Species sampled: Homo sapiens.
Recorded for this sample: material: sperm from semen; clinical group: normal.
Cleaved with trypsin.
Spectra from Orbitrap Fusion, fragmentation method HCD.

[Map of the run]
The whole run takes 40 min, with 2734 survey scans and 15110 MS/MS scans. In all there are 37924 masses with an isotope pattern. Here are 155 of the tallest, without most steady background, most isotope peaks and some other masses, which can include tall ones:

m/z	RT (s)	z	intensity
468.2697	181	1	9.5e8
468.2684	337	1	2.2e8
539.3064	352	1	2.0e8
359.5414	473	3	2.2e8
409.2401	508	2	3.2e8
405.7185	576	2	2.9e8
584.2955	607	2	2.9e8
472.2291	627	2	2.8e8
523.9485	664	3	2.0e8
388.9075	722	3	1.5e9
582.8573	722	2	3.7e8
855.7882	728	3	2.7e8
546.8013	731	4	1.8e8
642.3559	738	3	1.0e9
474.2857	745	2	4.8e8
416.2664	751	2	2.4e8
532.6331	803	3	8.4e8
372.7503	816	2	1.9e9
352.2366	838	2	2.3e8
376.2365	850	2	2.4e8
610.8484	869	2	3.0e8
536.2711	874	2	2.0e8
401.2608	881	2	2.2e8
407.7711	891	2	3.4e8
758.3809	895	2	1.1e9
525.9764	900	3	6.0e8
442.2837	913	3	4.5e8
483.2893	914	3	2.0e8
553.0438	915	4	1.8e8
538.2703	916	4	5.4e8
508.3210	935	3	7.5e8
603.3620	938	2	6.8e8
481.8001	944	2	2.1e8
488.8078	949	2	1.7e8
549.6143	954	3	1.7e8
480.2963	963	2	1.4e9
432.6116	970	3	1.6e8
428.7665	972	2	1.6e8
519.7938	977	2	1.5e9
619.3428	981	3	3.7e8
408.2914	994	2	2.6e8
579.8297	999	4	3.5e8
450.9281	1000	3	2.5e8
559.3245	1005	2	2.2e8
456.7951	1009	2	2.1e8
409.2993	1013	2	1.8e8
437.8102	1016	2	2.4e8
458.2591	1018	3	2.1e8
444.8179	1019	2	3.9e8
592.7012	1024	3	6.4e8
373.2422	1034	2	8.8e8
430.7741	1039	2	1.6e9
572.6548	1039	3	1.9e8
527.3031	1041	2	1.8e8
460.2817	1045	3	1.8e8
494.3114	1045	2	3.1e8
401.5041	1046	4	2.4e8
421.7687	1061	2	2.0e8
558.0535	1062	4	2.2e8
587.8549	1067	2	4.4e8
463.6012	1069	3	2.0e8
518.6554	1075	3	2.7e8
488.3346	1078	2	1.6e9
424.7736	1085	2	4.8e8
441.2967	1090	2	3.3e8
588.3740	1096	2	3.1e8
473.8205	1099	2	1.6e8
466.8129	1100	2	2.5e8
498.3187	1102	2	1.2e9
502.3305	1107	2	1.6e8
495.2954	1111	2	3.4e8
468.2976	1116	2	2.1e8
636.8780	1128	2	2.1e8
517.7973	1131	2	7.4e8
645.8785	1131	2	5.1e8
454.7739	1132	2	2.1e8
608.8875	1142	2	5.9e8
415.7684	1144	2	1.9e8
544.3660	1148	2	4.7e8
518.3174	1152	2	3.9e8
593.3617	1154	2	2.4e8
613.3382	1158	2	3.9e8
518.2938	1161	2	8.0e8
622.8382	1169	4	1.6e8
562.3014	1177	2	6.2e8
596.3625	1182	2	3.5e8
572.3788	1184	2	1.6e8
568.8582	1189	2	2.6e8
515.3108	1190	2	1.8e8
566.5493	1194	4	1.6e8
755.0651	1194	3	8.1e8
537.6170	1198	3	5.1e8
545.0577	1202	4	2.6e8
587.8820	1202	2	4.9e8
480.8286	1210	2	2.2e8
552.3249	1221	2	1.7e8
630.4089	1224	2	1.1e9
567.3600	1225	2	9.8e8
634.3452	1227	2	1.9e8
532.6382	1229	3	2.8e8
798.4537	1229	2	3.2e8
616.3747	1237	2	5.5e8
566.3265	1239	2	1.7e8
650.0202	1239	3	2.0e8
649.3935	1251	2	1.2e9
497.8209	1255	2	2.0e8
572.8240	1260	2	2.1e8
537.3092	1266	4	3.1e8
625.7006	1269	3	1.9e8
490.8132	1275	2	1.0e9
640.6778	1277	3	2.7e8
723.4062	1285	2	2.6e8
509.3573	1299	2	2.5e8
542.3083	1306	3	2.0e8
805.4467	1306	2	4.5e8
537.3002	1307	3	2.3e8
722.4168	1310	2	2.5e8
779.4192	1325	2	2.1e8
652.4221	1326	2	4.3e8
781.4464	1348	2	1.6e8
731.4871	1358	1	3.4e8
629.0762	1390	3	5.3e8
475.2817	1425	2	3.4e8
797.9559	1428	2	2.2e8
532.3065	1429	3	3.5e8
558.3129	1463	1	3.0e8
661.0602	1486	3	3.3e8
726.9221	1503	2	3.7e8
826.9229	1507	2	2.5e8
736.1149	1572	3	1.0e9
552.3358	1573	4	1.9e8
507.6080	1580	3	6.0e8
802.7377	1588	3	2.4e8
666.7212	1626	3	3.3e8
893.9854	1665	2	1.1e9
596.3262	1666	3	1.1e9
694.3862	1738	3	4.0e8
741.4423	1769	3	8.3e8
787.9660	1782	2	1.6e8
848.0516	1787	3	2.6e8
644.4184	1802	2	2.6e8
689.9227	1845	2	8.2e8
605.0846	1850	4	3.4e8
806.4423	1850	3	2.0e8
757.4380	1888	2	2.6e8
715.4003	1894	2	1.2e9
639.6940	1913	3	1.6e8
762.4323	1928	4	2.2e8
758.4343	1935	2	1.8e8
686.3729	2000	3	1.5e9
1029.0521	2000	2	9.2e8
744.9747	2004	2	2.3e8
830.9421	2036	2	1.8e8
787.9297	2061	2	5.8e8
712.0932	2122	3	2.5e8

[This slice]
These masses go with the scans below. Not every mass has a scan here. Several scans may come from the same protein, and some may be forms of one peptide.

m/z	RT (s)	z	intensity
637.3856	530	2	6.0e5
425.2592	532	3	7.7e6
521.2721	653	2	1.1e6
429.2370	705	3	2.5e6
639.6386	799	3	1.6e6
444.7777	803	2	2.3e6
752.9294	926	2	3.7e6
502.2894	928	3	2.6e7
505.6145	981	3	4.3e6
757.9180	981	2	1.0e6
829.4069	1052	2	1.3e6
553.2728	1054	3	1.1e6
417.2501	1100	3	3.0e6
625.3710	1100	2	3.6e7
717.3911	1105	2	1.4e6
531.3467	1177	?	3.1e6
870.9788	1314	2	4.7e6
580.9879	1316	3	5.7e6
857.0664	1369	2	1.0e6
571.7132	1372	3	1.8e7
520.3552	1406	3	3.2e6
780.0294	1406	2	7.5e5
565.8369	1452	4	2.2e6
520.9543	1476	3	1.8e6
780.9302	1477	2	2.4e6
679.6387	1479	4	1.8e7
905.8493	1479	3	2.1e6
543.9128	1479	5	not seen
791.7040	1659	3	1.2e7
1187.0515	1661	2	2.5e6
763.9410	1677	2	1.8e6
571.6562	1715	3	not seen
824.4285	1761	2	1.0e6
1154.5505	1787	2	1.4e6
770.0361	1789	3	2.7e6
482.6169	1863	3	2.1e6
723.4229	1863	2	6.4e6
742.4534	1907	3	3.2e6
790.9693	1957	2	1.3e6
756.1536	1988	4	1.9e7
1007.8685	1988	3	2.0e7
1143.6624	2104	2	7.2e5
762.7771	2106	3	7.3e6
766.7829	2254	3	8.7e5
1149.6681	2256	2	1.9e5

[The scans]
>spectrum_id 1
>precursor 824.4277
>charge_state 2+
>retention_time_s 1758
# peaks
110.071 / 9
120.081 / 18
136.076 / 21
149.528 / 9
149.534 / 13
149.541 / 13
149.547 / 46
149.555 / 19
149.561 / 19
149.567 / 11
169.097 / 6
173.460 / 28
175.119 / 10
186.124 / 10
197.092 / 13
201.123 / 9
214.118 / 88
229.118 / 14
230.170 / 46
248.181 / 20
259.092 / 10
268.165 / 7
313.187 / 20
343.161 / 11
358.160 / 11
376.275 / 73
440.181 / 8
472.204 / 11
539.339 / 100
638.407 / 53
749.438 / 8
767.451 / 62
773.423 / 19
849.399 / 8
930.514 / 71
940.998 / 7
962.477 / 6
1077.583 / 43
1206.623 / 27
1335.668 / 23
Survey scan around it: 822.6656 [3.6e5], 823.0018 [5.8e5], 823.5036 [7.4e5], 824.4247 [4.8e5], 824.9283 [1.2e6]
ID: VNVEEFYEVYK[+229.1629], 0.99
From: Nucleoside diphosphate kinase homolog 7 (NME7, Q9Y5B8)
Annotated peaks: 539.339 y(2), 214.118 b(2), 376.275 y(1), 930.514 y(5), 767.451 y(4), 638.407 y(3), 230.170 whole tag, 1077.583 y(6), 1206.623 y(7), 1335.668 y(8), 136.076 immonium Y, 313.187 b(3), 120.081 immonium F, 229.118 internal VE, 197.092 b(2)-NH3, 358.160 internal VEE, 343.161 internal NVE, 472.204 internal NVEE, 186.124 a(2), 259.092 internal EE, 201.123 internal VE-CO, 440.181 internal EFY, 749.438 y(4)-H2O

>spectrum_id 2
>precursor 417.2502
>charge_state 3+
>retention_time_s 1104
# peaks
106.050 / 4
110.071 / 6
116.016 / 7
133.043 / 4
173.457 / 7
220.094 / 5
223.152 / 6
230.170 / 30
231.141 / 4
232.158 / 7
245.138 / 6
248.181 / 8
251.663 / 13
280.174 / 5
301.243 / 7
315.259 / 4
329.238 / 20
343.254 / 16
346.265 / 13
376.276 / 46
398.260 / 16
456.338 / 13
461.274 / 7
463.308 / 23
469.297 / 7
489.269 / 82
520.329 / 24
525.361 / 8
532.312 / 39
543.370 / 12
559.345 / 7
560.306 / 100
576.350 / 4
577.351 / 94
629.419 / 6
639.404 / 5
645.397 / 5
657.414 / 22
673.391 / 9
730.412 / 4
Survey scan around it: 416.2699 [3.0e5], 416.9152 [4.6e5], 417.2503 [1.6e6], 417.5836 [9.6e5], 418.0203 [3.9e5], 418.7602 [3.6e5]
ID: [+229.1629]-VC[+57.0215]ALGGSK[+229.1629], 0.99
From: WD repeat-containing protein 1 (WDR1, O75083)
Annotated peaks: 560.306 b(3), 577.351 y(4), 489.269 b(2), 376.276 y(1), 532.312 a(3), 230.170 whole tag, 520.329 y(3), 463.308 y(2), 329.238 b(1), 251.663 y(3)-H2O++, 673.391 b(4), 559.345 y(4)-H2O, 461.274 a(2), 301.243 a(1), 232.158 y(2)++, 223.152 y(2)-H2O++, 280.174 y(4)-H2O++, 645.397 a(4), 133.043 immonium C(cam), 730.412 b(5)

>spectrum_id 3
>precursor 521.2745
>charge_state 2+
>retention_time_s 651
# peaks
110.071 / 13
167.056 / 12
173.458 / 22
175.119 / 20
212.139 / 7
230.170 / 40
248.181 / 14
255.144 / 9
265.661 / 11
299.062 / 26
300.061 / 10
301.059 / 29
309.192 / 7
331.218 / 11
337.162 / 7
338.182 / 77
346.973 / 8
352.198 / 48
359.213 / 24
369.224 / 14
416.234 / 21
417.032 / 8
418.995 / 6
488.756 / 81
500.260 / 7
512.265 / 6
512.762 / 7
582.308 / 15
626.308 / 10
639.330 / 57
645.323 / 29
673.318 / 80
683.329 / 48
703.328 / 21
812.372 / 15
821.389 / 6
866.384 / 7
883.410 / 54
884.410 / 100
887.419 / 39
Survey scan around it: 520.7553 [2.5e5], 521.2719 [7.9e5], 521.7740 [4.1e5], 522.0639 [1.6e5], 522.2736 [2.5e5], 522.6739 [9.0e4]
ID: [+229.1629]-EGPC[+57.0215]PPR, 0.90
From: WD repeat-containing protein 81 (WDR81, Q562E7)
Annotated peaks: 673.318 b(4), 683.329 y(6), 352.198 y(3)-NH3, 230.170 whole tag, 645.323 a(4), 359.213 b(1), 416.234 b(2), 175.119 y(1), 369.224 y(3), 331.218 a(1), 626.308 y(5), 255.144 y(2)-NH3, 512.762 prec-NH3++, 512.265 prec-H2O++

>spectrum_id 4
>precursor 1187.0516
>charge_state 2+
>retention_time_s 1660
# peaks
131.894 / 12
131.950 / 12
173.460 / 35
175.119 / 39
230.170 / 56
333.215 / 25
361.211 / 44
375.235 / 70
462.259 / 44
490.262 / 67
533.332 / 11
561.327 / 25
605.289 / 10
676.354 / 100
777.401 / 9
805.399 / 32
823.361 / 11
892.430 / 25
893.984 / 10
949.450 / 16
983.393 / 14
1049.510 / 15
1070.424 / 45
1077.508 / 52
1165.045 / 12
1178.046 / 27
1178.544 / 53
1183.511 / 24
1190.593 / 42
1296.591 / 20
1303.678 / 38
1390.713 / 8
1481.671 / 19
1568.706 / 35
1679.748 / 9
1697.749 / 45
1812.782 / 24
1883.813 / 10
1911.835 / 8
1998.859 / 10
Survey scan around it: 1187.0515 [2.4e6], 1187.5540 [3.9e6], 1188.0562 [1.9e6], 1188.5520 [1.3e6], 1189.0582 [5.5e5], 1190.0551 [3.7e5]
ID: [+229.1629]-MTVDESGQLISC[+57.0215]SMDDTVR, 0.99
From: WD repeat-containing protein 1 (WDR1, O75083)
Annotated peaks: 676.354 b(4), 375.235 y(3), 490.262 y(4), 230.170 whole tag, 1178.544 prec-NH3++, 1077.508 b(8), 1070.424 y(9), 1697.749 y(15), 462.259 b(2), 361.211 b(1), 1190.593 b(9), 175.119 y(1), 1303.678 b(10), 1568.706 y(14), 805.399 b(5), 1178.046 prec-H2O++, 561.327 b(3), 333.215 a(1), 892.430 b(6), 1812.782 y(16), 1183.511 y(10), 1296.591 y(11), 1481.671 y(13), 949.450 b(7), 1049.510 a(8), 983.393 y(8), 823.361 y(7), 533.332 a(3), 605.289 y(5), 1998.859 b(16), 1679.748 y(15)-H2O, 777.401 a(5), 1911.835 y(17), 1390.713 b(11)

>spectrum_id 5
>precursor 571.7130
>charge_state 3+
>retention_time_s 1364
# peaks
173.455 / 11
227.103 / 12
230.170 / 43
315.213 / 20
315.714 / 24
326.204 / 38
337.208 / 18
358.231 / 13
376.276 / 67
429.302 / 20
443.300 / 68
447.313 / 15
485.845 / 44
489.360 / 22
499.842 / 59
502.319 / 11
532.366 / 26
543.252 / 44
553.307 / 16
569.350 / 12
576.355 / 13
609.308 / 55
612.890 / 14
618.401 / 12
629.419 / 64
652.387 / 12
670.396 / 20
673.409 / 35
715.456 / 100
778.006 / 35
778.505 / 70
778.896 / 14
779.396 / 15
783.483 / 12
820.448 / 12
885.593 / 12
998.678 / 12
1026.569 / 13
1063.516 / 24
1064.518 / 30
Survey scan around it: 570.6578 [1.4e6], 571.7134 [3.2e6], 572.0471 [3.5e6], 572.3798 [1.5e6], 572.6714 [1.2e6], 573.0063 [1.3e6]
ID: [+229.1629]-LK[+229.1629]GQIPEIK[+229.1629], 0.99
From: Prefoldin subunit 3 (VBP1, P61758)
Annotated peaks: 715.456 y(4), 443.300 b(4)++, 376.276 y(1), 499.842 b(5)++, 230.170 whole tag, 489.360 y(2), 612.890 b(7)++, 358.231 y(4)++, 998.678 b(5), 618.401 y(3), 885.593 b(4)

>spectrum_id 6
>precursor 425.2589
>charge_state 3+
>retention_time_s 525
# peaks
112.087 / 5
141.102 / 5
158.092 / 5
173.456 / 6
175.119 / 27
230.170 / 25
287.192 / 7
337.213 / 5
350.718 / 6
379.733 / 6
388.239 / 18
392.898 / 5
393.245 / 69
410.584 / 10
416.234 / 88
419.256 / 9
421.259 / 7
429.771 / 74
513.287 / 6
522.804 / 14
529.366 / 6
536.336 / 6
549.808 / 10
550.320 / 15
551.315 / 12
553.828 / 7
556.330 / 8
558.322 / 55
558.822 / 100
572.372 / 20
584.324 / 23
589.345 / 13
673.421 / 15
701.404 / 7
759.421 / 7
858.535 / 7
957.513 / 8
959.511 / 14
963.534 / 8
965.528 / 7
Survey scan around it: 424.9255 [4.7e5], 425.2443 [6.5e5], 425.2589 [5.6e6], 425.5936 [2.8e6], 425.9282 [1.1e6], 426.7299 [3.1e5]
ID: [+229.1629]-GEPATGK[+229.1629]R, 0.99
From: Vesicle-fusing ATPase (NSF, P46459)
Annotated peaks: 416.234 b(2), 429.771 y(6)++, 175.119 y(1), 230.170 whole tag, 584.324 b(4), 572.372 y(3)-NH3, 388.239 a(2), 673.421 y(4)-NH3, 419.256 prec-H2O+++, 556.330 a(4), 287.192 b(1), 421.259 y(6)-NH3++, 858.535 y(6), 513.287 b(3), 158.092 y(1)-NH3, 112.087 immonium R-NH3, 337.213 y(4)-NH3++

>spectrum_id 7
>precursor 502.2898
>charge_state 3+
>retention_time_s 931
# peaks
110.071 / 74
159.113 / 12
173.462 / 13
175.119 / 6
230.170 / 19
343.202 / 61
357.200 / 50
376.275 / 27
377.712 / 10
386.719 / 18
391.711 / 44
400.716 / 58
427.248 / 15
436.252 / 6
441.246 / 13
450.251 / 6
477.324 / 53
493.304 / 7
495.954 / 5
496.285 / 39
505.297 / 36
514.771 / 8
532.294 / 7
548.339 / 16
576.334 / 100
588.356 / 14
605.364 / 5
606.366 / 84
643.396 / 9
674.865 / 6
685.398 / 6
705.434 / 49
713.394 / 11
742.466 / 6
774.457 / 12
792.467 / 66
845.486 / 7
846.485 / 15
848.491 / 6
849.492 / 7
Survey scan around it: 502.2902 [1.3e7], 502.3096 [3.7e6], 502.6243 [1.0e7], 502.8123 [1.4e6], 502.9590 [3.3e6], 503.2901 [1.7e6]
ID: [+229.1629]-FQAHSVETK[+229.1629], 0.99
From: Dynein light chain Tctex-type protein 2 (DYNLT2, Q8IZS6)
Annotated peaks: 576.334 b(3), 606.366 y(3), 110.071 immonium H, 792.467 y(5), 400.716 b(5)++, 477.324 y(2), 357.200 b(4)++, 705.434 y(4), 391.711 b(5)-H2O++, 496.285 prec-H2O+++, 505.297 b(2), 376.275 y(1), 230.170 whole tag, 548.339 a(3), 588.356 y(3)-H2O, 441.246 b(6)-H2O++, 774.457 y(5)-H2O, 713.394 b(4), 514.771 b(7)++, 450.251 b(6)++, 685.398 a(4)

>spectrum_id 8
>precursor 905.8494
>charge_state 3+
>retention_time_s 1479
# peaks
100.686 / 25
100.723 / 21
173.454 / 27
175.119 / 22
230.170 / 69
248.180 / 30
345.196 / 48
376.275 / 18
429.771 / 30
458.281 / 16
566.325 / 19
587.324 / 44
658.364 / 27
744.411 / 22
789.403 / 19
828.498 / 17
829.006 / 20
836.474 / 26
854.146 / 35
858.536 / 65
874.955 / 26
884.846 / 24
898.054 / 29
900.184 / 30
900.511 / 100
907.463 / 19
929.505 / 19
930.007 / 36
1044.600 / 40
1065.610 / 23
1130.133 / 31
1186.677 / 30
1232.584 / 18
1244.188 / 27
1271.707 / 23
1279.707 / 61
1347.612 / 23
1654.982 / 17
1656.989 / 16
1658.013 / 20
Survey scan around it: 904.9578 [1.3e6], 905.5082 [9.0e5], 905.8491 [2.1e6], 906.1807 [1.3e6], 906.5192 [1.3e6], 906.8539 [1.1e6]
Compared with scan 6, this peptide measures about 1441.77 Da heavier. The peaks in common include scan 6's y(1), y(6) and y(6)++.
ID: [+229.1629]-DIEAMDPSILK[+229.1629]GEPATGK[+229.1629]R, 0.90
From: Vesicle-fusing ATPase (NSF, P46459)
Annotated peaks: 230.170 whole tag, 858.536 y(6), 345.196 b(1), 587.324 b(3), 1044.600 y(8), 930.007 b(13)++ isotope, 429.771 y(6)++, 898.054 y(13)-NH3++, 658.364 b(4), 836.474 b(11)++, 175.119 y(1), 789.403 b(5), 929.505 b(13)++, 458.281 b(2)

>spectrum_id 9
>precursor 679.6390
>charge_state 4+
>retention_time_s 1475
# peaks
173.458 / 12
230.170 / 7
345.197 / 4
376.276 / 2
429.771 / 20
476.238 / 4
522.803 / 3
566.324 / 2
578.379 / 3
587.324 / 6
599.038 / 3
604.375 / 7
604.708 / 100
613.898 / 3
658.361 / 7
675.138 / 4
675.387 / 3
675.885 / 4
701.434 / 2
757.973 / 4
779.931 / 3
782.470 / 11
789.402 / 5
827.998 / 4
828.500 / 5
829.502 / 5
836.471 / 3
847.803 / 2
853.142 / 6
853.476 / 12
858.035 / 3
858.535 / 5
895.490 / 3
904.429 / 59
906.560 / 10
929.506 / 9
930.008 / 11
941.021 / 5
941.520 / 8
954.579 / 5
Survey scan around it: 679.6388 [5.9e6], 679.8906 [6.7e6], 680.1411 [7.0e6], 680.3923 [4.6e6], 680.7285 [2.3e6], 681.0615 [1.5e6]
Same neutral mass as scan 8, at another charge and at about the same time. Shared peaks include that scan's b(1), b(3), b(4), b(5), b(11)++, b(13)++, y(6) and y(6)++.
ID: [+229.1629]-DIEAMDPSILK[+229.1629]GEPATGK[+229.1629]R, 0.99
From: Vesicle-fusing ATPase (NSF, P46459)
Annotated peaks: 604.708 y(13)+++, 904.429 b(6), 429.771 y(6)++, 930.008 b(13)++ isotope, 906.560 y(13)++, 929.506 b(13)++, 230.170 whole tag, 658.361 b(4), 587.324 b(3), 858.535 y(6), 789.402 b(5), 757.973 y(10)++, 345.197 b(1), 675.138 prec-H2O++++, 675.387 prec-NH3++++, 836.471 b(11)++, 858.035 y(12)++, 522.803 y(8)++, 701.434 y(9)++

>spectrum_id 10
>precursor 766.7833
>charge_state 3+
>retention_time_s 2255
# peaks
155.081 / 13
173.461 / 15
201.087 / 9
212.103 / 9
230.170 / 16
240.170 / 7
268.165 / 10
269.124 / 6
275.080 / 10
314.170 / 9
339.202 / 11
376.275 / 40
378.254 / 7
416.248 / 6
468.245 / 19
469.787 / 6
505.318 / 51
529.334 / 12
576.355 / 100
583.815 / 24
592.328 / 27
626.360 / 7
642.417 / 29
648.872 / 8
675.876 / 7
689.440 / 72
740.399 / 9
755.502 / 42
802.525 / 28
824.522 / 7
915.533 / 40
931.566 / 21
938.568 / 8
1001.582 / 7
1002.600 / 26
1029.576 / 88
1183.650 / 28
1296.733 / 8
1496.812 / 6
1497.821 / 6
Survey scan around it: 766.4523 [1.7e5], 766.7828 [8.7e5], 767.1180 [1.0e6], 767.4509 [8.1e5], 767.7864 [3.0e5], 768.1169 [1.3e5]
ID: [+229.1629]-WLLLC[+57.0215]NPGLAELIAEK[+229.1629], 0.99
From: Glycogen phosphorylase, liver form (PYGL, P06737)
Annotated peaks: 576.355 y(3), 1029.576 b(6), 689.440 y(4), 505.318 y(2), 755.502 b(4), 376.275 y(1), 915.533 b(5), 642.417 b(3), 1183.650 b(8), 802.525 y(5), 1002.600 y(7), 931.566 y(6), 468.245 internal PGLAE, 230.170 whole tag, 155.081 internal PG, 529.334 b(2), 339.202 internal PGLA, 268.165 internal PGL, 275.080 internal C[+57.0215]N, 212.103 internal NP, 314.170 internal LAE, 201.087 internal AE, 1296.733 b(9), 1001.582 a(6), 269.124 internal NPG, 1497.821 b(11) isotope, 416.248 b(1), 1496.812 b(11)

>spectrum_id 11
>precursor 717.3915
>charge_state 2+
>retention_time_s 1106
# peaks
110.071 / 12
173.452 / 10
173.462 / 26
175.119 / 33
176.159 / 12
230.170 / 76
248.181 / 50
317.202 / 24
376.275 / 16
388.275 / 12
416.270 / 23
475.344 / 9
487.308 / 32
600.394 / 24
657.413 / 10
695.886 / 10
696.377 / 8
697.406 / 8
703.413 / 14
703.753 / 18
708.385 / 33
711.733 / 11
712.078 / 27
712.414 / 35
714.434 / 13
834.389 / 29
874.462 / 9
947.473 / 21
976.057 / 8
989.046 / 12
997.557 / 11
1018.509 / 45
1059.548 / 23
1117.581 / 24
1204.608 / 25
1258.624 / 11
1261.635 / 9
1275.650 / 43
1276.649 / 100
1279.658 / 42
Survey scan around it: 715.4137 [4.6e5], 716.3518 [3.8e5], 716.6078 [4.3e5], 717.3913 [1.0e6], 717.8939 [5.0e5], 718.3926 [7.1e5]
ID: [+229.1629]-SVALGGC[+57.0215]GQLSR, 0.99
From: F-box/LRR-repeat protein 15 (FBXL15, Q9H469)
Annotated peaks: 230.170 whole tag, 1018.509 y(10), 175.119 y(1), 708.385 prec-H2O++, 487.308 b(3), 834.389 y(8), 600.394 b(4), 317.202 b(1), 1117.581 y(11), 416.270 b(2), 1059.548 b(9), 947.473 y(9), 714.434 b(6), 388.275 a(2), 657.413 b(5), 874.462 b(7)

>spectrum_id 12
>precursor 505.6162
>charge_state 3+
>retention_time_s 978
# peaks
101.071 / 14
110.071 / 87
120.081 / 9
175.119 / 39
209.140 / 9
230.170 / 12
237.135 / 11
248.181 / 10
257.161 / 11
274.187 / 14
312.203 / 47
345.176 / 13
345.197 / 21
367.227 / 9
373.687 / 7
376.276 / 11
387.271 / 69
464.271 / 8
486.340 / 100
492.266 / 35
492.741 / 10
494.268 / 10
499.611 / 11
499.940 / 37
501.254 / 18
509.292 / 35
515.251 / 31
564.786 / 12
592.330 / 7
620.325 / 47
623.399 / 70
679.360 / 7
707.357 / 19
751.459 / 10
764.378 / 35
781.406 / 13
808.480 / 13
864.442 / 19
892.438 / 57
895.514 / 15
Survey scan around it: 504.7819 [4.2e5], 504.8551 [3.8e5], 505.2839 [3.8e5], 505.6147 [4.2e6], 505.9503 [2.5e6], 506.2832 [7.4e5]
ID: [+229.1629]-DFQSGQHVIVR, 0.99
From: Vesicle-fusing ATPase (NSF, P46459)
Annotated peaks: 486.340 y(4), 110.071 immonium H, 623.399 y(5), 387.271 y(3), 892.438 b(6), 312.203 y(5)++, 620.325 b(3), 175.119 y(1), 499.940 prec-NH3+++, 492.266 b(2), 764.378 b(5), 515.251 b(7)++, 345.197 b(1), 707.357 b(4), 864.442 a(6), 895.514 y(8), 101.071 immonium Q, 274.187 y(2), 808.480 y(7), 230.170 whole tag, 564.786 b(8)++, 499.611 prec-H2O+++, 237.135 internal HV, 257.161 y(2)-NH3, 751.459 y(6), 209.140 internal HV-CO, 120.081 immonium F, 464.271 a(2), 592.330 a(3), 679.360 a(4)

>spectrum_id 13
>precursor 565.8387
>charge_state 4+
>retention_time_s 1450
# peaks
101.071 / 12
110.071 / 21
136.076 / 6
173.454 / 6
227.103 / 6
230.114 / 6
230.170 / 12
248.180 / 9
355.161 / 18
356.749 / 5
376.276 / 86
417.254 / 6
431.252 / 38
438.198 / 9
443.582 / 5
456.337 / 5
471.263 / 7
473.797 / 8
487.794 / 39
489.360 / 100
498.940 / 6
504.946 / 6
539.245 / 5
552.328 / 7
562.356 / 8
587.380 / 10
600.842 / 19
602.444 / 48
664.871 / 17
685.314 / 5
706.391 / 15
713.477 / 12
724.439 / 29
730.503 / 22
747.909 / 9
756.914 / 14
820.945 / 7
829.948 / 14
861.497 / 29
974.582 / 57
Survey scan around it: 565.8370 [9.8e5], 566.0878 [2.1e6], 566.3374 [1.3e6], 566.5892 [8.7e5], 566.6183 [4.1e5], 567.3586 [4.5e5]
ID: [+229.1629]-ILMHHIPEQTTQLLK[+229.1629], 0.99
From: Vacuolar protein sorting-associated protein 11 homolog (VPS11, Q9H270)
Annotated peaks: 489.360 y(2), 376.276 y(1), 974.582 b(6), 602.444 y(3), 487.794 b(6)++, 431.252 b(5)++, 724.439 b(4), 861.497 b(5), 730.503 y(4), 110.071 immonium H, 600.842 b(8)++, 355.161 internal PEQ, 664.871 b(9)++, 706.391 b(10)-H2O++, 756.914 b(11)-H2O++, 829.948 b(12)++, 713.477 y(4)-NH3, 230.170 whole tag, 101.071 immonium Q, 587.380 b(3), 820.945 b(12)-H2O++, 227.103 internal PE, 230.114 internal QT, 443.582 b(9)+++, 685.314 internal PEQTTQ, 456.337 b(2)

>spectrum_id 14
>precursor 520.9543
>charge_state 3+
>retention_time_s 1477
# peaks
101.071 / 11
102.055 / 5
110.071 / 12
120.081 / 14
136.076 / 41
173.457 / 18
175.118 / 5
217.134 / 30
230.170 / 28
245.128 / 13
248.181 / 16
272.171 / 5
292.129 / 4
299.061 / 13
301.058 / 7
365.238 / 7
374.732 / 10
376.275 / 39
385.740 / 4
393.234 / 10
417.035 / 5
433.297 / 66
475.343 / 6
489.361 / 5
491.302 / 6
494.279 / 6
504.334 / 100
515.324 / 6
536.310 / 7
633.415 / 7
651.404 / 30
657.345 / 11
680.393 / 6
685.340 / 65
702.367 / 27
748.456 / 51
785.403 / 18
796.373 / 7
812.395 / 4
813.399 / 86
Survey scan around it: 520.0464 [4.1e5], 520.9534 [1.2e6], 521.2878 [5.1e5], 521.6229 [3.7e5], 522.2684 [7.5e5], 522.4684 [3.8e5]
ID: [+229.1629]-YEYQPFAGK[+229.1629], 0.99
From: WD repeat-containing protein 1 (WDR1, O75083)
Annotated peaks: 504.334 y(3), 813.399 b(4), 433.297 y(2), 685.340 b(3), 748.456 y(5), 136.076 immonium Y, 376.275 y(1), 217.134 internal PF-CO, 651.404 y(4), 230.170 whole tag, 785.403 a(4), 120.081 immonium F, 245.128 internal PF, 101.071 immonium Q, 657.345 a(3), 374.732 y(5)++, 393.234 b(1), 796.373 b(4)-NH3, 365.238 a(1), 494.279 a(2), 102.055 immonium E, 292.129 internal YQ

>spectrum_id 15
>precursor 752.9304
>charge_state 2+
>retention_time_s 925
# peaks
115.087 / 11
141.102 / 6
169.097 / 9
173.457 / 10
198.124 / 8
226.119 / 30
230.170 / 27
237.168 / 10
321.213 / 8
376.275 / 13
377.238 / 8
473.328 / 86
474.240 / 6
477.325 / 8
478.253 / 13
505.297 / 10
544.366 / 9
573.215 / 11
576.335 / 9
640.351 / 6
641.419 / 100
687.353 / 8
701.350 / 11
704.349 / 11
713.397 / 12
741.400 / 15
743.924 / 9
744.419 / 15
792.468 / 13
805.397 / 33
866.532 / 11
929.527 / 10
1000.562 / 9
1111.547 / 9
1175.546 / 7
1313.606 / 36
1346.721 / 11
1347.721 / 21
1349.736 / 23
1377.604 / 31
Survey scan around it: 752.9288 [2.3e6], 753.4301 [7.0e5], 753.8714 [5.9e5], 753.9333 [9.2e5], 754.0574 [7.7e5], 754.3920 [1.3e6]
Same neutral mass as scan 7, at another charge and at about the same time. Recurring here: scan 7's b(2), b(3), b(4), y(1), y(2) and y(5).
ID: [+229.1629]-FQAHSVETK[+229.1629], 0.99
From: Dynein light chain Tctex-type protein 2 (DYNLT2, Q8IZS6)
Annotated peaks: 230.170 whole tag, 744.419 prec-NH3++, 792.468 y(5), 376.275 y(1), 713.397 b(4), 929.527 y(6), 505.297 b(2), 743.924 prec-H2O++, 1000.562 y(7), 576.335 b(3), 477.325 y(2), 377.238 b(1)

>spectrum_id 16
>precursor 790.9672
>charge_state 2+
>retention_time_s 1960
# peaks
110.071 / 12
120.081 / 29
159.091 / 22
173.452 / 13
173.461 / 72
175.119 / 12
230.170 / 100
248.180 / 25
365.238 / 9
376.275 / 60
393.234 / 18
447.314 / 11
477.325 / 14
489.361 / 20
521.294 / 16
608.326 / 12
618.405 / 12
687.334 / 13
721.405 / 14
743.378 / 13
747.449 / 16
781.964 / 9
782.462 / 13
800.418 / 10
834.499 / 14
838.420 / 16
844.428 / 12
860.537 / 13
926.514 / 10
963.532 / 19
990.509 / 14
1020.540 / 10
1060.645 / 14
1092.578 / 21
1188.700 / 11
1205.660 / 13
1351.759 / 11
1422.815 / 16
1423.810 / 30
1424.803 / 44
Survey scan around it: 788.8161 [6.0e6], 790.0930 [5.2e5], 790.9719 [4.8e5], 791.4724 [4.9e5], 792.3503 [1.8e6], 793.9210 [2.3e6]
ID: [+229.1629]-YQSLLEELK[+229.1629], 0.99
From: Structural maintenance of chromosomes protein 1B (SMC1B, Q8NDV3)
Annotated peaks: 230.170 whole tag, 376.275 y(1), 1092.578 b(7), 489.361 y(2), 963.532 b(6), 393.234 b(1), 747.449 y(4), 521.294 b(2), 721.405 b(4), 1060.645 y(7), 834.499 b(5), 860.537 y(5), 1205.660 b(8), 782.462 prec-NH3++, 608.326 b(3), 618.405 y(3), 1188.700 y(8), 365.238 a(1), 781.964 prec-H2O++

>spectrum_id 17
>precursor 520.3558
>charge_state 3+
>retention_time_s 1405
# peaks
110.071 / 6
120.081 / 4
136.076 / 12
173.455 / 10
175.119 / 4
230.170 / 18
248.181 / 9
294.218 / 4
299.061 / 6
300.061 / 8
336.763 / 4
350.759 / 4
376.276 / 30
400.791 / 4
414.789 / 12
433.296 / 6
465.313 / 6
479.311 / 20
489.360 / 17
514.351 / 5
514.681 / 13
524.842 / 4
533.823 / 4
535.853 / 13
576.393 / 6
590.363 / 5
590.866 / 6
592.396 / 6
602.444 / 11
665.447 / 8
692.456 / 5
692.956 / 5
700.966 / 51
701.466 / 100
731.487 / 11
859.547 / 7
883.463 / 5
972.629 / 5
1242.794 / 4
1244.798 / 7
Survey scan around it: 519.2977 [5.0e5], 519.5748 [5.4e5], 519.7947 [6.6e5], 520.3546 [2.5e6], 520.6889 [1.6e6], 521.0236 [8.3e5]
ID: [+229.1629]-K[+229.1629]LQELIK[+229.1629], 0.98
From: F-BAR domain only protein 2 (FCHO2, Q0JRZ9)
Annotated peaks: 376.276 y(1), 479.311 b(4)++, 230.170 whole tag, 489.360 y(2), 535.853 b(5)++, 514.681 prec-NH3+++, 414.789 b(3)++, 731.487 y(4), 602.444 y(3), 859.547 y(5), 592.396 b(6)++, 972.629 y(6), 514.351 prec-H2O+++, 350.759 b(2)++, 294.218 b(1)++

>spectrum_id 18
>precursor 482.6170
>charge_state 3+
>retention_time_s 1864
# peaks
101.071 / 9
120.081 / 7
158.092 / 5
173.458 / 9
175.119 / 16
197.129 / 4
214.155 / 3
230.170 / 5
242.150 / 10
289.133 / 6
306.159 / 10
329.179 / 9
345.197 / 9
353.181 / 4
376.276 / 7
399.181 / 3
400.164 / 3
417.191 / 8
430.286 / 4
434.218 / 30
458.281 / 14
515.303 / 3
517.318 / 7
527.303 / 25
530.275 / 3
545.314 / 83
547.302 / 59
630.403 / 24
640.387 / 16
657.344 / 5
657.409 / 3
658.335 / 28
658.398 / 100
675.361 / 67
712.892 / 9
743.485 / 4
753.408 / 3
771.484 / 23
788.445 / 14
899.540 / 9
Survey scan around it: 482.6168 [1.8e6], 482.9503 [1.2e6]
ID: [+229.1629]-DLSLLQIQMR, 0.99
From: N-alpha-acetyltransferase 15, NatA auxiliary subunit (NAA15, Q9BXJ9) (or a close relative)
Annotated peaks: 658.398 b(4), 545.314 b(3), 675.361 y(5), 547.302 y(4), 434.218 y(3), 658.335 y(5)-NH3, 527.303 b(3)-H2O, 630.403 a(4), 771.484 b(5), 175.119 y(1), 640.387 b(4)-H2O, 458.281 b(2), 788.445 y(6), 242.150 internal LQ, 306.159 y(2), 899.540 b(6), 345.197 b(1), 101.071 immonium Q, 417.191 y(3)-NH3, 517.318 a(3), 289.133 y(2)-NH3, 158.092 y(1)-NH3, 230.170 whole tag, 430.286 a(2), 743.485 a(5), 530.275 y(4)-NH3, 214.155 internal LQ-CO

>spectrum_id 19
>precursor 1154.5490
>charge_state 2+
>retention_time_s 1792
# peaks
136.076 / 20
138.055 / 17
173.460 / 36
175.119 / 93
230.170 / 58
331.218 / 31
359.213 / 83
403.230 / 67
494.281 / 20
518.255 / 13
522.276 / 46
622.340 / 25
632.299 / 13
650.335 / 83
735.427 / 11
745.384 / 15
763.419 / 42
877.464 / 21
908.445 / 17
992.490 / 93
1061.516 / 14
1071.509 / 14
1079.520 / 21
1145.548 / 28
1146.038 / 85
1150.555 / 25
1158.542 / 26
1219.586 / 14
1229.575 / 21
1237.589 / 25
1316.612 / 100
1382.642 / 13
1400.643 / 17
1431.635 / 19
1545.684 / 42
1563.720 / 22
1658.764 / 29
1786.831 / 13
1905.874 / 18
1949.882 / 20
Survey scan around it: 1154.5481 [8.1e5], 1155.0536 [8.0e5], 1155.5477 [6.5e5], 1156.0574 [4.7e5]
ID: [+229.1629]-EYQLNDSASYYLNDLDR, 0.99
From: Guanine nucleotide-binding protein G(i) subunit alpha-3 (GNAI3, P08754)
Annotated peaks: 1316.612 y(11), 175.119 y(1), 992.490 b(6), 1146.038 prec-NH3++, 359.213 b(1), 650.335 b(3), 403.230 y(3), 230.170 whole tag, 522.276 b(2), 1545.684 y(13), 763.419 b(4), 331.218 a(1), 1658.764 y(14), 1145.548 prec-H2O++, 1158.542 y(9), 622.340 a(3), 1150.555 b(8), 1237.589 b(9), 1563.720 b(11), 877.464 b(5), 1229.575 y(10), 1079.520 b(7), 494.281 a(2), 1949.882 y(16), 136.076 immonium Y, 1431.635 y(12), 1905.874 b(14), 908.445 y(7), 1400.643 b(10), 745.384 y(6), 1219.586 b(9)-H2O, 1061.516 b(7)-H2O, 1071.509 y(8), 1382.642 b(10)-H2O, 632.299 y(5), 518.255 y(4), 1786.831 y(15), 735.427 a(4)

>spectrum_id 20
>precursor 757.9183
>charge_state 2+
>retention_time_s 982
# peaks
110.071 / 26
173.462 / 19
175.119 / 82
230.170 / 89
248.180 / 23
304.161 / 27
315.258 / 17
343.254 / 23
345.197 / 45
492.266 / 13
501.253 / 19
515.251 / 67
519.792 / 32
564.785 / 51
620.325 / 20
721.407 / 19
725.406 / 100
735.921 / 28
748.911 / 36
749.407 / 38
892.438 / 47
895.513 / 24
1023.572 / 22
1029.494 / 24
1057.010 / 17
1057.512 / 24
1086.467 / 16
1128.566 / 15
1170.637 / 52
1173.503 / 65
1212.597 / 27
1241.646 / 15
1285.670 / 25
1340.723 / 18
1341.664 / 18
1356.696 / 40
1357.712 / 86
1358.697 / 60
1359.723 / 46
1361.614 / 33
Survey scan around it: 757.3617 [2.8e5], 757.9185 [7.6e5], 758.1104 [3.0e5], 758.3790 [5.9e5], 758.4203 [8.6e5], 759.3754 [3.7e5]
The same neutral mass as scan 12, in a different charge state and at about the same time. Recurring here: scan 12's b(1), b(2), b(3), b(6), b(7)++, b(8)++, y(1) and y(8).
ID: [+229.1629]-DFQSGQHVIVR, 0.99
From: Vesicle-fusing ATPase (NSF, P46459)
Annotated peaks: 230.170 whole tag, 175.119 y(1), 515.251 b(7)++, 1170.637 y(10), 564.785 b(8)++, 892.438 b(6), 345.197 b(1), 749.407 prec-NH3++, 748.911 prec-H2O++, 110.071 immonium H, 895.513 y(8), 1029.494 b(7), 1023.572 y(9), 620.325 b(3), 1340.723 b(10), 1128.566 b(8), 1241.646 b(9), 492.266 b(2)

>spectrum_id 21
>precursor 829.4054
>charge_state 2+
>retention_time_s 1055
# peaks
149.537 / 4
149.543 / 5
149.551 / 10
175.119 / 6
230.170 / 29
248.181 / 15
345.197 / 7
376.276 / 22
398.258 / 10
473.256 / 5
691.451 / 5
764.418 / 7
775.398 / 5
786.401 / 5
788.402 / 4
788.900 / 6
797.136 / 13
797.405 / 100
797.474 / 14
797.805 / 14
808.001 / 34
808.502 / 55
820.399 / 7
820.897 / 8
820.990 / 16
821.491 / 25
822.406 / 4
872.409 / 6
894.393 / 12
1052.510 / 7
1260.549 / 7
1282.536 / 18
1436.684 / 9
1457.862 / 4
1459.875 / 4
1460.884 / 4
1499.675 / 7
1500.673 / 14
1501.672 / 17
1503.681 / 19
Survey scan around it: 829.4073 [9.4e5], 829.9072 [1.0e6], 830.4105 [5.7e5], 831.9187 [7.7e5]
ID: [+229.1629]-DQFTTTEVNM[+15.9949]AR, 0.90
From: Prefoldin subunit 3 (VBP1, P61758)
Annotated peaks: 797.405 prec-CH4SO++, 230.170 whole tag, 820.897 prec-NH3++, 1052.510 b(7), 820.399 prec-H2O++, 345.197 b(1), 175.119 y(1), 473.256 b(2)

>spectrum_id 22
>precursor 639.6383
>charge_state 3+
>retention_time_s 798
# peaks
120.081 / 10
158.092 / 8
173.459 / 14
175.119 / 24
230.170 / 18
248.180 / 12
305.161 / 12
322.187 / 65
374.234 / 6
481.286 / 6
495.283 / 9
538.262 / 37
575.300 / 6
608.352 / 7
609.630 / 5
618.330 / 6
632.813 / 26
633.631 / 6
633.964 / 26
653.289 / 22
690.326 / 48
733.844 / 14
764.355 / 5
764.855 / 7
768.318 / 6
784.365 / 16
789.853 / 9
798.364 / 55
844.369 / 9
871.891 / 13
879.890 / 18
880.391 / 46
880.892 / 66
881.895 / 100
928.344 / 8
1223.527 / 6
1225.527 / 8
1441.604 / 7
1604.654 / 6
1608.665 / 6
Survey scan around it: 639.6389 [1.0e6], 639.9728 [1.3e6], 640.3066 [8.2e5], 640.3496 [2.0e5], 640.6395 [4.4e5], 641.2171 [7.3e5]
ID: [+229.1629]-C[+57.0215]K[+229.1629]NQC[+57.0215]DDSEFR, 0.99
From: Beta-defensin 112 (DEFB112, Q30KQ8)
Annotated peaks: 322.187 y(2), 798.364 b(9)++, 690.326 b(7)++, 538.262 y(4), 633.964 prec-NH3+++, 632.813 b(6)++, 175.119 y(1), 653.289 y(5), 230.170 whole tag, 733.844 b(8)++, 871.891 b(10)++, 305.161 y(2)-NH3, 120.081 immonium F, 495.283 b(4)++, 789.853 b(9)-NH3++, 928.344 y(7), 158.092 y(1)-NH3, 764.855 y(10)++ isotope, 575.300 b(5)++, 633.631 prec-H2O+++, 374.234 b(2)++, 768.318 y(6), 764.355 y(10)++

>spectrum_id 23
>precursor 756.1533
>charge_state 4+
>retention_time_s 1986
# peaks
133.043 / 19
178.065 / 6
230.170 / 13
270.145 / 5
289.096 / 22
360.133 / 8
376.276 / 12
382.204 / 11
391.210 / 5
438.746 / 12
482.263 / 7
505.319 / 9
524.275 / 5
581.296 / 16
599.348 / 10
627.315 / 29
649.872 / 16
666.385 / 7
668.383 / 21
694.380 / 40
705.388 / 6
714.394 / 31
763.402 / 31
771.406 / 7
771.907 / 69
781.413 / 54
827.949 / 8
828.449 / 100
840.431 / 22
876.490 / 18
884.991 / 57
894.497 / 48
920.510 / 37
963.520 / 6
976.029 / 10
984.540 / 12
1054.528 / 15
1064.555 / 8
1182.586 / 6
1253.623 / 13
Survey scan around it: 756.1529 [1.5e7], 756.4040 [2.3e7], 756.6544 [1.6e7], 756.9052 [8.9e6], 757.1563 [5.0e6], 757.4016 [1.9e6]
ID: [+229.1629]-MYGISLC[+57.0215]QAILDETK[+229.1629]GDYEK[+229.1629], 0.99
From: Annexin A1 (ANXA1, P04083)
Annotated peaks: 828.449 y(10)++, 771.907 y(9)++, 884.991 y(11)++, 781.413 b(5), 894.497 b(6), 694.380 b(4), 920.510 y(12)++, 763.402 b(5)-H2O, 714.394 y(8)++, 289.096 internal C[+57.0215]Q, 840.431 y(5), 668.383 y(3), 133.043 immonium C(cam), 876.490 b(6)-H2O, 581.296 b(3), 649.872 y(7)++, 1054.528 b(7), 1253.623 b(9), 230.170 whole tag, 984.540 y(13)++, 376.276 y(1), 976.029 y(13)-NH3++, 599.348 y(6)++, 505.319 y(2), 1064.555 y(14)++, 360.133 internal C[+57.0215]QA, 666.385 a(4), 1182.586 b(8), 705.388 y(8)-H2O++, 524.275 b(2)

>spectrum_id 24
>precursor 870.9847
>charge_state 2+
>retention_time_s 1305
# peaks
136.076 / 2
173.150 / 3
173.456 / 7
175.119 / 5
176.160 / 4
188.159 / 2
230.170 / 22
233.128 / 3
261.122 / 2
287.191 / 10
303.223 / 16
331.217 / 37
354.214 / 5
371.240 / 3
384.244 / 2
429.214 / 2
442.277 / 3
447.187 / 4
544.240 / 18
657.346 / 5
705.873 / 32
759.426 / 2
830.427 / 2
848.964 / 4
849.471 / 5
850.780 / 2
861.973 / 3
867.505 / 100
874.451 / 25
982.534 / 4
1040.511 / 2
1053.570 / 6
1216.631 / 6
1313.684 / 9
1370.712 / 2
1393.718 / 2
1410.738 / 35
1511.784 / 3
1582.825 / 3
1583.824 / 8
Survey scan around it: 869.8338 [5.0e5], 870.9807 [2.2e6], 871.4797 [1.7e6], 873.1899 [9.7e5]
ID: [+229.1629]-TPPYADPSLQAPVR, 0.90
From: Transcription factor p65 (RELA, Q04206)
Annotated peaks: 867.505 y(8), 331.217 b(1), 1410.738 y(13), 705.873 y(13)++, 874.451 b(6), 230.170 whole tag, 544.240 internal PPYAD, 303.223 a(1), 1313.684 y(12), 1216.631 y(11), 1053.570 y(10), 657.346 y(12)++, 175.119 y(1), 354.214 y(3)-NH3, 982.534 y(9), 447.187 internal PYAD, 371.240 y(3), 861.973 prec-H2O++, 233.128 internal PY-CO, 442.277 y(4), 1370.712 b(11), 759.426 b(5), 429.214 internal PPYA, 136.076 immonium Y, 1393.718 y(13)-NH3, 261.122 internal PY

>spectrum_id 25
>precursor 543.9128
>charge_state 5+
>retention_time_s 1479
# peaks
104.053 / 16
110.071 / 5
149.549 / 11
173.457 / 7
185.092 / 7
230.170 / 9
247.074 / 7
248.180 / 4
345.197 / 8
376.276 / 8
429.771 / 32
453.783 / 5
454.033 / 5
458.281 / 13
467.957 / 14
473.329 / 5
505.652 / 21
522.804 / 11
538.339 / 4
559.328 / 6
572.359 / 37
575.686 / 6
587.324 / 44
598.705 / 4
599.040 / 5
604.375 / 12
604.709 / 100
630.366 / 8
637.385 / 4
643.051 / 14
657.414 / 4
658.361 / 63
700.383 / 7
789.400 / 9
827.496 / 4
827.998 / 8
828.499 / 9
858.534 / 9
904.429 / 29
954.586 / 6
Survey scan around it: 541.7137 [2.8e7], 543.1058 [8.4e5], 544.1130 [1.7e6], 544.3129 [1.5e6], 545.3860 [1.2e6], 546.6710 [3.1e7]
Same neutral mass as scan 9, in a different charge state and at about the same time. The peaks in common include scan 9's b(3), b(4), b(5), b(6), y(6), y(6)++, y(8)++ and y(13)+++.
ID: [+229.1629]-DIEAMDPSILK[+229.1629]GEPATGK[+229.1629]R, 0.99
From: Vesicle-fusing ATPase (NSF, P46459)
Annotated peaks: 604.709 y(13)+++, 658.361 b(4), 587.324 b(3), 572.359 y(12)+++, 429.771 y(6)++, 904.429 b(6), 505.652 y(10)+++, 104.053 immonium M, 643.051 y(14)+++, 467.957 y(9)+++, 458.281 b(2), 522.804 y(8)++, 858.534 y(6), 789.400 b(5), 230.170 whole tag, 345.197 b(1), 630.366 a(4), 247.074 internal MD, 185.092 internal PS, 559.328 a(3), 657.414 internal LK[+229.1629]GE

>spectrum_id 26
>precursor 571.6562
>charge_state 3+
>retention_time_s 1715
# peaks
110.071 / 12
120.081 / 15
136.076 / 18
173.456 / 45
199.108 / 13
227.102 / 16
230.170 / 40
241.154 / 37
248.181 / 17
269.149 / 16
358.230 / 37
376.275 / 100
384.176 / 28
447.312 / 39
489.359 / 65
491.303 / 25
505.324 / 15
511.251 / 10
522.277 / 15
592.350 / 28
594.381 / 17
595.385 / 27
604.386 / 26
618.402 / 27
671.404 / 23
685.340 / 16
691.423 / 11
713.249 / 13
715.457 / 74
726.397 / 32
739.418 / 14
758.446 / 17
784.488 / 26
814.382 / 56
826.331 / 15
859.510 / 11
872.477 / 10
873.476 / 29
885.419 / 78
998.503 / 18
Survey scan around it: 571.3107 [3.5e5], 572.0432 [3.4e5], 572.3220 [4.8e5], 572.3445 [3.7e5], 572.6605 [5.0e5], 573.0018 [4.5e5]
ID: [+229.1629]-EYYEALPELK[+229.1629], 0.99
From: Glycogen phosphorylase, liver form (PYGL, P06737)
Annotated peaks: 376.275 y(1), 885.419 b(5), 715.457 y(4), 489.359 y(2), 814.382 b(4), 230.170 whole tag, 358.230 y(4)++, 618.402 y(3), 998.503 b(6), 136.076 immonium Y, 227.102 internal PE, 685.340 b(3), 522.277 b(2), 199.108 internal PE-CO

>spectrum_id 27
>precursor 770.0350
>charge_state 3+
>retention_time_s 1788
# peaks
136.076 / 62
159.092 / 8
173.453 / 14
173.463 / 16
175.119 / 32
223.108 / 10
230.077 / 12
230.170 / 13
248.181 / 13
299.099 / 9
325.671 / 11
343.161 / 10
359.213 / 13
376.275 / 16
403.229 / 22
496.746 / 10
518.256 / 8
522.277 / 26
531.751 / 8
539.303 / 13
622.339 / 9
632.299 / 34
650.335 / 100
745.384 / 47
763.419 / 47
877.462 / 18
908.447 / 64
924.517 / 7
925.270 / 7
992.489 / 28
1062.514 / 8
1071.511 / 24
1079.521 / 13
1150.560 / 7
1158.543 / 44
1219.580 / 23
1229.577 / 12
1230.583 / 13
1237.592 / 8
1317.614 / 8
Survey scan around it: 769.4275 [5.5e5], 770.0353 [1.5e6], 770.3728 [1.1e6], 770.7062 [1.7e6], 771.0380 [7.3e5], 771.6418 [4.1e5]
The same neutral mass as scan 19, at another charge and at about the same time. The peaks in common include scan 19's y(3), y(4), y(5), y(6), y(7), y(8), y(9) and y(10).
ID: [+229.1629]-EYQLNDSASYYLNDLDR, 0.99
From: Guanine nucleotide-binding protein G(i) subunit alpha-3 (GNAI3, P08754)
Annotated peaks: 650.335 b(3), 908.447 y(7), 136.076 immonium Y, 745.384 y(6), 763.419 b(4), 1158.543 y(9), 632.299 y(5), 175.119 y(1), 992.489 b(6), 522.277 b(2), 1071.511 y(8), 1219.580 b(9)-H2O, 403.229 y(3), 877.462 b(5), 1230.583 y(10) isotope, 359.213 b(1), 230.170 whole tag, 1079.521 b(7), 1229.577 y(10), 230.077 internal ND, 343.161 internal LND, 622.339 a(3), 518.256 y(4), 1237.592 b(9), 1150.560 b(8)

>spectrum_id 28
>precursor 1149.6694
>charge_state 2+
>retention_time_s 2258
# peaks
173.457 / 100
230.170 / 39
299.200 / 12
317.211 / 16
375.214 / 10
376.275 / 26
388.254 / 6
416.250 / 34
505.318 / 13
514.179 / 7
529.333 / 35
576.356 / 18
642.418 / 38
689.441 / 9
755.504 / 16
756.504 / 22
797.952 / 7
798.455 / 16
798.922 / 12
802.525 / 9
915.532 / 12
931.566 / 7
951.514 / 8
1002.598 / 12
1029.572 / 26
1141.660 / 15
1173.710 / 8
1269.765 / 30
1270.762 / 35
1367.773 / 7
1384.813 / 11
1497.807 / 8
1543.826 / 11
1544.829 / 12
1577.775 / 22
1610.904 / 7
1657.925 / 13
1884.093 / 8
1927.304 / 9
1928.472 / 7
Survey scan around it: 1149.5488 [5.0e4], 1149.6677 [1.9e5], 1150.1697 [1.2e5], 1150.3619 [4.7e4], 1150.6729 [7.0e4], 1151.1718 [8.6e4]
Same neutral mass as scan 10, at another charge and at about the same time. Recurring here: scan 10's b(6), y(1), y(2), y(3), y(4), y(5), y(6) and y(7).
ID: [+229.1629]-WLLLC[+57.0215]NPGLAELIAEK[+229.1629], 0.99
From: Glycogen phosphorylase, liver form (PYGL, P06737)
Annotated peaks: 230.170 whole tag, 642.418 b(3), 529.333 b(2), 1270.762 y(10) isotope, 416.250 b(1), 1269.765 y(10), 376.275 y(1), 1029.572 b(6), 576.356 y(3), 755.504 b(4), 505.318 y(2), 915.532 b(5), 1002.598 y(7), 1544.829 y(12) isotope, 1543.826 y(12), 689.441 y(4), 802.525 y(5), 931.566 y(6), 1367.773 b(10), 388.254 a(1)

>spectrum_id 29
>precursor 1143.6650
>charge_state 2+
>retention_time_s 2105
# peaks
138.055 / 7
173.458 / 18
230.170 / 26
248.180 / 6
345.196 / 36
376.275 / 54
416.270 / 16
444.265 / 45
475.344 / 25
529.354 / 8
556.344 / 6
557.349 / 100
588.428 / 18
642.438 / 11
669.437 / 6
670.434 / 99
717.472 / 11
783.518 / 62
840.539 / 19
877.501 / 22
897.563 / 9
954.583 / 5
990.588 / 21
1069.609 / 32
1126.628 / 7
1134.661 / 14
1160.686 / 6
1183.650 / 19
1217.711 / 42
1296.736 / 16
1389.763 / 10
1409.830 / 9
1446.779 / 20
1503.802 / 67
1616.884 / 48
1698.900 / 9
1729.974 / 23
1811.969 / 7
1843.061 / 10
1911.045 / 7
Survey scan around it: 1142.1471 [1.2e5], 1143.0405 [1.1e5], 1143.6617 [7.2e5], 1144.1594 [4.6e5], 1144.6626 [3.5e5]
ID: [+229.1629]-DVLILGGGDGGILC[+57.0215]EIVK[+229.1629], 0.99
From: Spermine synthase (SMS, P52788)
Annotated peaks: 557.349 b(3), 670.434 b(4), 1503.802 y(13), 783.518 b(5), 376.275 y(1), 1616.884 y(14), 444.265 b(2), 1217.711 y(9), 345.196 b(1), 1069.609 b(9), 230.170 whole tag, 475.344 y(2), 1729.974 y(15), 877.501 y(5), 990.588 y(6), 1446.779 y(12), 840.539 b(6), 1183.650 b(11), 588.428 y(3), 416.270 a(2), 1296.736 b(12), 1134.661 prec-H2O++, 642.438 a(4), 717.472 y(4), 1389.763 y(11), 1843.061 y(16), 1698.900 b(15), 1409.830 b(13), 897.563 b(7), 529.354 a(3), 1811.969 b(16), 1911.045 b(17), 1126.628 b(10), 1160.686 y(8), 954.583 b(8)

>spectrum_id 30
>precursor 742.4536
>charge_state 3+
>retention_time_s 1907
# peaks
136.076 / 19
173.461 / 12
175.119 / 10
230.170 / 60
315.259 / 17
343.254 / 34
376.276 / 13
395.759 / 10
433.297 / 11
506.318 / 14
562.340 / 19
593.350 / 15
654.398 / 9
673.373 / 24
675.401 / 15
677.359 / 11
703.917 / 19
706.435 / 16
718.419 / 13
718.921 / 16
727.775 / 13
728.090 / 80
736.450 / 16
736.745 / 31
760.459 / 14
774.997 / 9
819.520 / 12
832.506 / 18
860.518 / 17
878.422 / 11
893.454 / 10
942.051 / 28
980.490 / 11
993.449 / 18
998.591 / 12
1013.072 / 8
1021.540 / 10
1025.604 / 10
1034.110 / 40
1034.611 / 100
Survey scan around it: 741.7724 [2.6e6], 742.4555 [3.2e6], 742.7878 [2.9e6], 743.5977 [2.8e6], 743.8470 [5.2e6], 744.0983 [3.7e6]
ID: [+229.1629]-LYSILGTTLK[+229.1629]DEGK[+229.1629], 0.99
From: WD repeat-containing protein 1 (WDR1, O75083)
Annotated peaks: 230.170 whole tag, 343.254 b(1), 942.051 y(13)++, 136.076 immonium Y, 562.340 y(3), 703.917 y(9)++, 832.506 b(11)++, 860.518 y(12)++, 315.259 a(1), 736.450 prec-H2O+++, 706.435 b(4), 675.401 y(8)++, 593.350 b(3), 506.318 b(2), 760.459 y(10)++, 376.276 y(1), 819.520 b(5), 433.297 y(2), 774.997 b(10)++

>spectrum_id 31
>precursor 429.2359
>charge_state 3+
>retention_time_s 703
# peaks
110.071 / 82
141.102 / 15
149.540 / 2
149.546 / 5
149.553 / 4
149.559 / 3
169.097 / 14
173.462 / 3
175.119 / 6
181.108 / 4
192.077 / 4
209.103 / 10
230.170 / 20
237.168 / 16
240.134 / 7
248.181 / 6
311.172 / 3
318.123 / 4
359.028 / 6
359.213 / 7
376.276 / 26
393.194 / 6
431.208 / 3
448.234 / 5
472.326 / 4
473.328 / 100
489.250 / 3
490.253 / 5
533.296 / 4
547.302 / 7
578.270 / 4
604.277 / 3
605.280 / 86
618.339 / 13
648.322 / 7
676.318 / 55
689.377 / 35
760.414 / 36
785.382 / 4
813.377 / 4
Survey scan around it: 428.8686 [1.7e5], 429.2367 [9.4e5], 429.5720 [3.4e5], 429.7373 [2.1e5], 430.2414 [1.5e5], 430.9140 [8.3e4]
ID: [+229.1629]-EMDAHPK[+229.1629], 0.99
From: LIM domain-containing protein 1 (LIMD1, Q9UGP4)
Annotated peaks: 473.328 y(2), 605.280 b(3), 110.071 immonium H, 676.318 b(4), 376.276 y(1), 230.170 whole tag, 237.168 y(2)++, 209.103 internal AH, 359.213 b(1), 648.322 a(4), 490.253 b(2), 813.377 b(5), 785.382 a(5), 181.108 internal AH-CO

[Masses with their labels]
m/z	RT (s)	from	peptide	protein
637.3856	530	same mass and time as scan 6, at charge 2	[+229.1629]-GEPATGK[+229.1629]R	NSF
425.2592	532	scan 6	[+229.1629]-GEPATGK[+229.1629]R	NSF
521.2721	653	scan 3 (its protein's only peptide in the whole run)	[+229.1629]-EGPC[+57.0215]PPR	WDR81 (rests on one peptide)
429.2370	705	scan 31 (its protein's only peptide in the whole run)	[+229.1629]-EMDAHPK[+229.1629]	LIMD1 (rests on one peptide)
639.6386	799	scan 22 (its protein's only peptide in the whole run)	[+229.1629]-C[+57.0215]K[+229.1629]NQC[+57.0215]DDSEFR	DEFB112 (rests on one peptide)
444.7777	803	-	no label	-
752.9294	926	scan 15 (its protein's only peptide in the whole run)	[+229.1629]-FQAHSVETK[+229.1629]	DYNLT2 (rests on one peptide)
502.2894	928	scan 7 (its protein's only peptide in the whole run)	[+229.1629]-FQAHSVETK[+229.1629]	DYNLT2 (rests on one peptide)
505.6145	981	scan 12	[+229.1629]-DFQSGQHVIVR	NSF
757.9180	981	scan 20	[+229.1629]-DFQSGQHVIVR	NSF
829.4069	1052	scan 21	[+229.1629]-DQFTTTEVNM[+15.9949]AR	VBP1
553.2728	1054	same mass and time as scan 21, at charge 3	[+229.1629]-DQFTTTEVNM[+15.9949]AR	VBP1
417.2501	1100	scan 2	[+229.1629]-VC[+57.0215]ALGGSK[+229.1629]	WDR1
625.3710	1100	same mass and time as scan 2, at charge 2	[+229.1629]-VC[+57.0215]ALGGSK[+229.1629]	WDR1
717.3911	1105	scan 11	[+229.1629]-SVALGGC[+57.0215]GQLSR	FBXL15
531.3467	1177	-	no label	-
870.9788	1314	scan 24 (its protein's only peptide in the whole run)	[+229.1629]-TPPYADPSLQAPVR	RELA (rests on one peptide)
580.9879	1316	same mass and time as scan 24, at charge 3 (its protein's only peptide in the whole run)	[+229.1629]-TPPYADPSLQAPVR	RELA (rests on one peptide)
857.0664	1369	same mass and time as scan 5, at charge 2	[+229.1629]-LK[+229.1629]GQIPEIK[+229.1629]	VBP1
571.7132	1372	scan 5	[+229.1629]-LK[+229.1629]GQIPEIK[+229.1629]	VBP1
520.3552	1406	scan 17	[+229.1629]-K[+229.1629]LQELIK[+229.1629]	FCHO2
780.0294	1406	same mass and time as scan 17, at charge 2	[+229.1629]-K[+229.1629]LQELIK[+229.1629]	FCHO2
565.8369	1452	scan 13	[+229.1629]-ILMHHIPEQTTQLLK[+229.1629]	VPS11
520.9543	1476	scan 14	[+229.1629]-YEYQPFAGK[+229.1629]	WDR1
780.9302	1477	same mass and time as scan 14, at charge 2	[+229.1629]-YEYQPFAGK[+229.1629]	WDR1
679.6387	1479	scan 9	[+229.1629]-DIEAMDPSILK[+229.1629]GEPATGK[+229.1629]R	NSF
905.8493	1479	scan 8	[+229.1629]-DIEAMDPSILK[+229.1629]GEPATGK[+229.1629]R	NSF
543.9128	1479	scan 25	[+229.1629]-DIEAMDPSILK[+229.1629]GEPATGK[+229.1629]R	NSF
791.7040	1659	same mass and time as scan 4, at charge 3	[+229.1629]-MTVDESGQLISC[+57.0215]SMDDTVR	WDR1
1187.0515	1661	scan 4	[+229.1629]-MTVDESGQLISC[+57.0215]SMDDTVR	WDR1
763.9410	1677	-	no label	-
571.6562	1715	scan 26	[+229.1629]-EYYEALPELK[+229.1629]	PYGL
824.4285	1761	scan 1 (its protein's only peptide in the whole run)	VNVEEFYEVYK[+229.1629]	NME7 (rests on one peptide)
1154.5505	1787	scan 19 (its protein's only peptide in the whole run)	[+229.1629]-EYQLNDSASYYLNDLDR	GNAI3 (rests on one peptide)
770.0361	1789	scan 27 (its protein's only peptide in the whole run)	[+229.1629]-EYQLNDSASYYLNDLDR	GNAI3 (rests on one peptide)
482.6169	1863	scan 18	[+229.1629]-DLSLLQIQMR	NAA15 (or a close relative)
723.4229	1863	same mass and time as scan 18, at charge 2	[+229.1629]-DLSLLQIQMR	NAA15 (or a close relative)
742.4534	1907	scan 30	[+229.1629]-LYSILGTTLK[+229.1629]DEGK[+229.1629]	WDR1
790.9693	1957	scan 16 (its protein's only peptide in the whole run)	[+229.1629]-YQSLLEELK[+229.1629]	SMC1B (rests on one peptide)
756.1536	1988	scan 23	[+229.1629]-MYGISLC[+57.0215]QAILDETK[+229.1629]GDYEK[+229.1629]	ANXA1
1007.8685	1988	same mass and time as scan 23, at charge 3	[+229.1629]-MYGISLC[+57.0215]QAILDETK[+229.1629]GDYEK[+229.1629]	ANXA1
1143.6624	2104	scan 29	[+229.1629]-DVLILGGGDGGILC[+57.0215]EIVK[+229.1629]	SMS
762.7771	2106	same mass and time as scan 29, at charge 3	[+229.1629]-DVLILGGGDGGILC[+57.0215]EIVK[+229.1629]	SMS
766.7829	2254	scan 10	[+229.1629]-WLLLC[+57.0215]NPGLAELIAEK[+229.1629]	PYGL
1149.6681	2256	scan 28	[+229.1629]-WLLLC[+57.0215]NPGLAELIAEK[+229.1629]	PYGL

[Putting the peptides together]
- Scans 2, 4, 14 and 30: 4 peptides of WD repeat-containing protein 1 (WDR1, O75083). These scans cover residues 96-104, 224-231, 371-389 and 471-484 of its 606 residues.
- Scans 5 and 21: 2 peptides of Prefoldin subunit 3 (VBP1, P61758). These scans cover residues 74-82 and 167-178 of its 197 residues.
- Scans 6, 8, 9, 12, 20 and 25: 3 peptides of Vesicle-fusing ATPase (NSF, P46459). These scans cover residues 28-38 and 151-169 of its 744 residues.
- Scans 10, 26 and 28: 2 peptides of Glycogen phosphorylase, liver form (PYGL, P06737). These scans cover residues 492-507 and 731-740 of its 847 residues.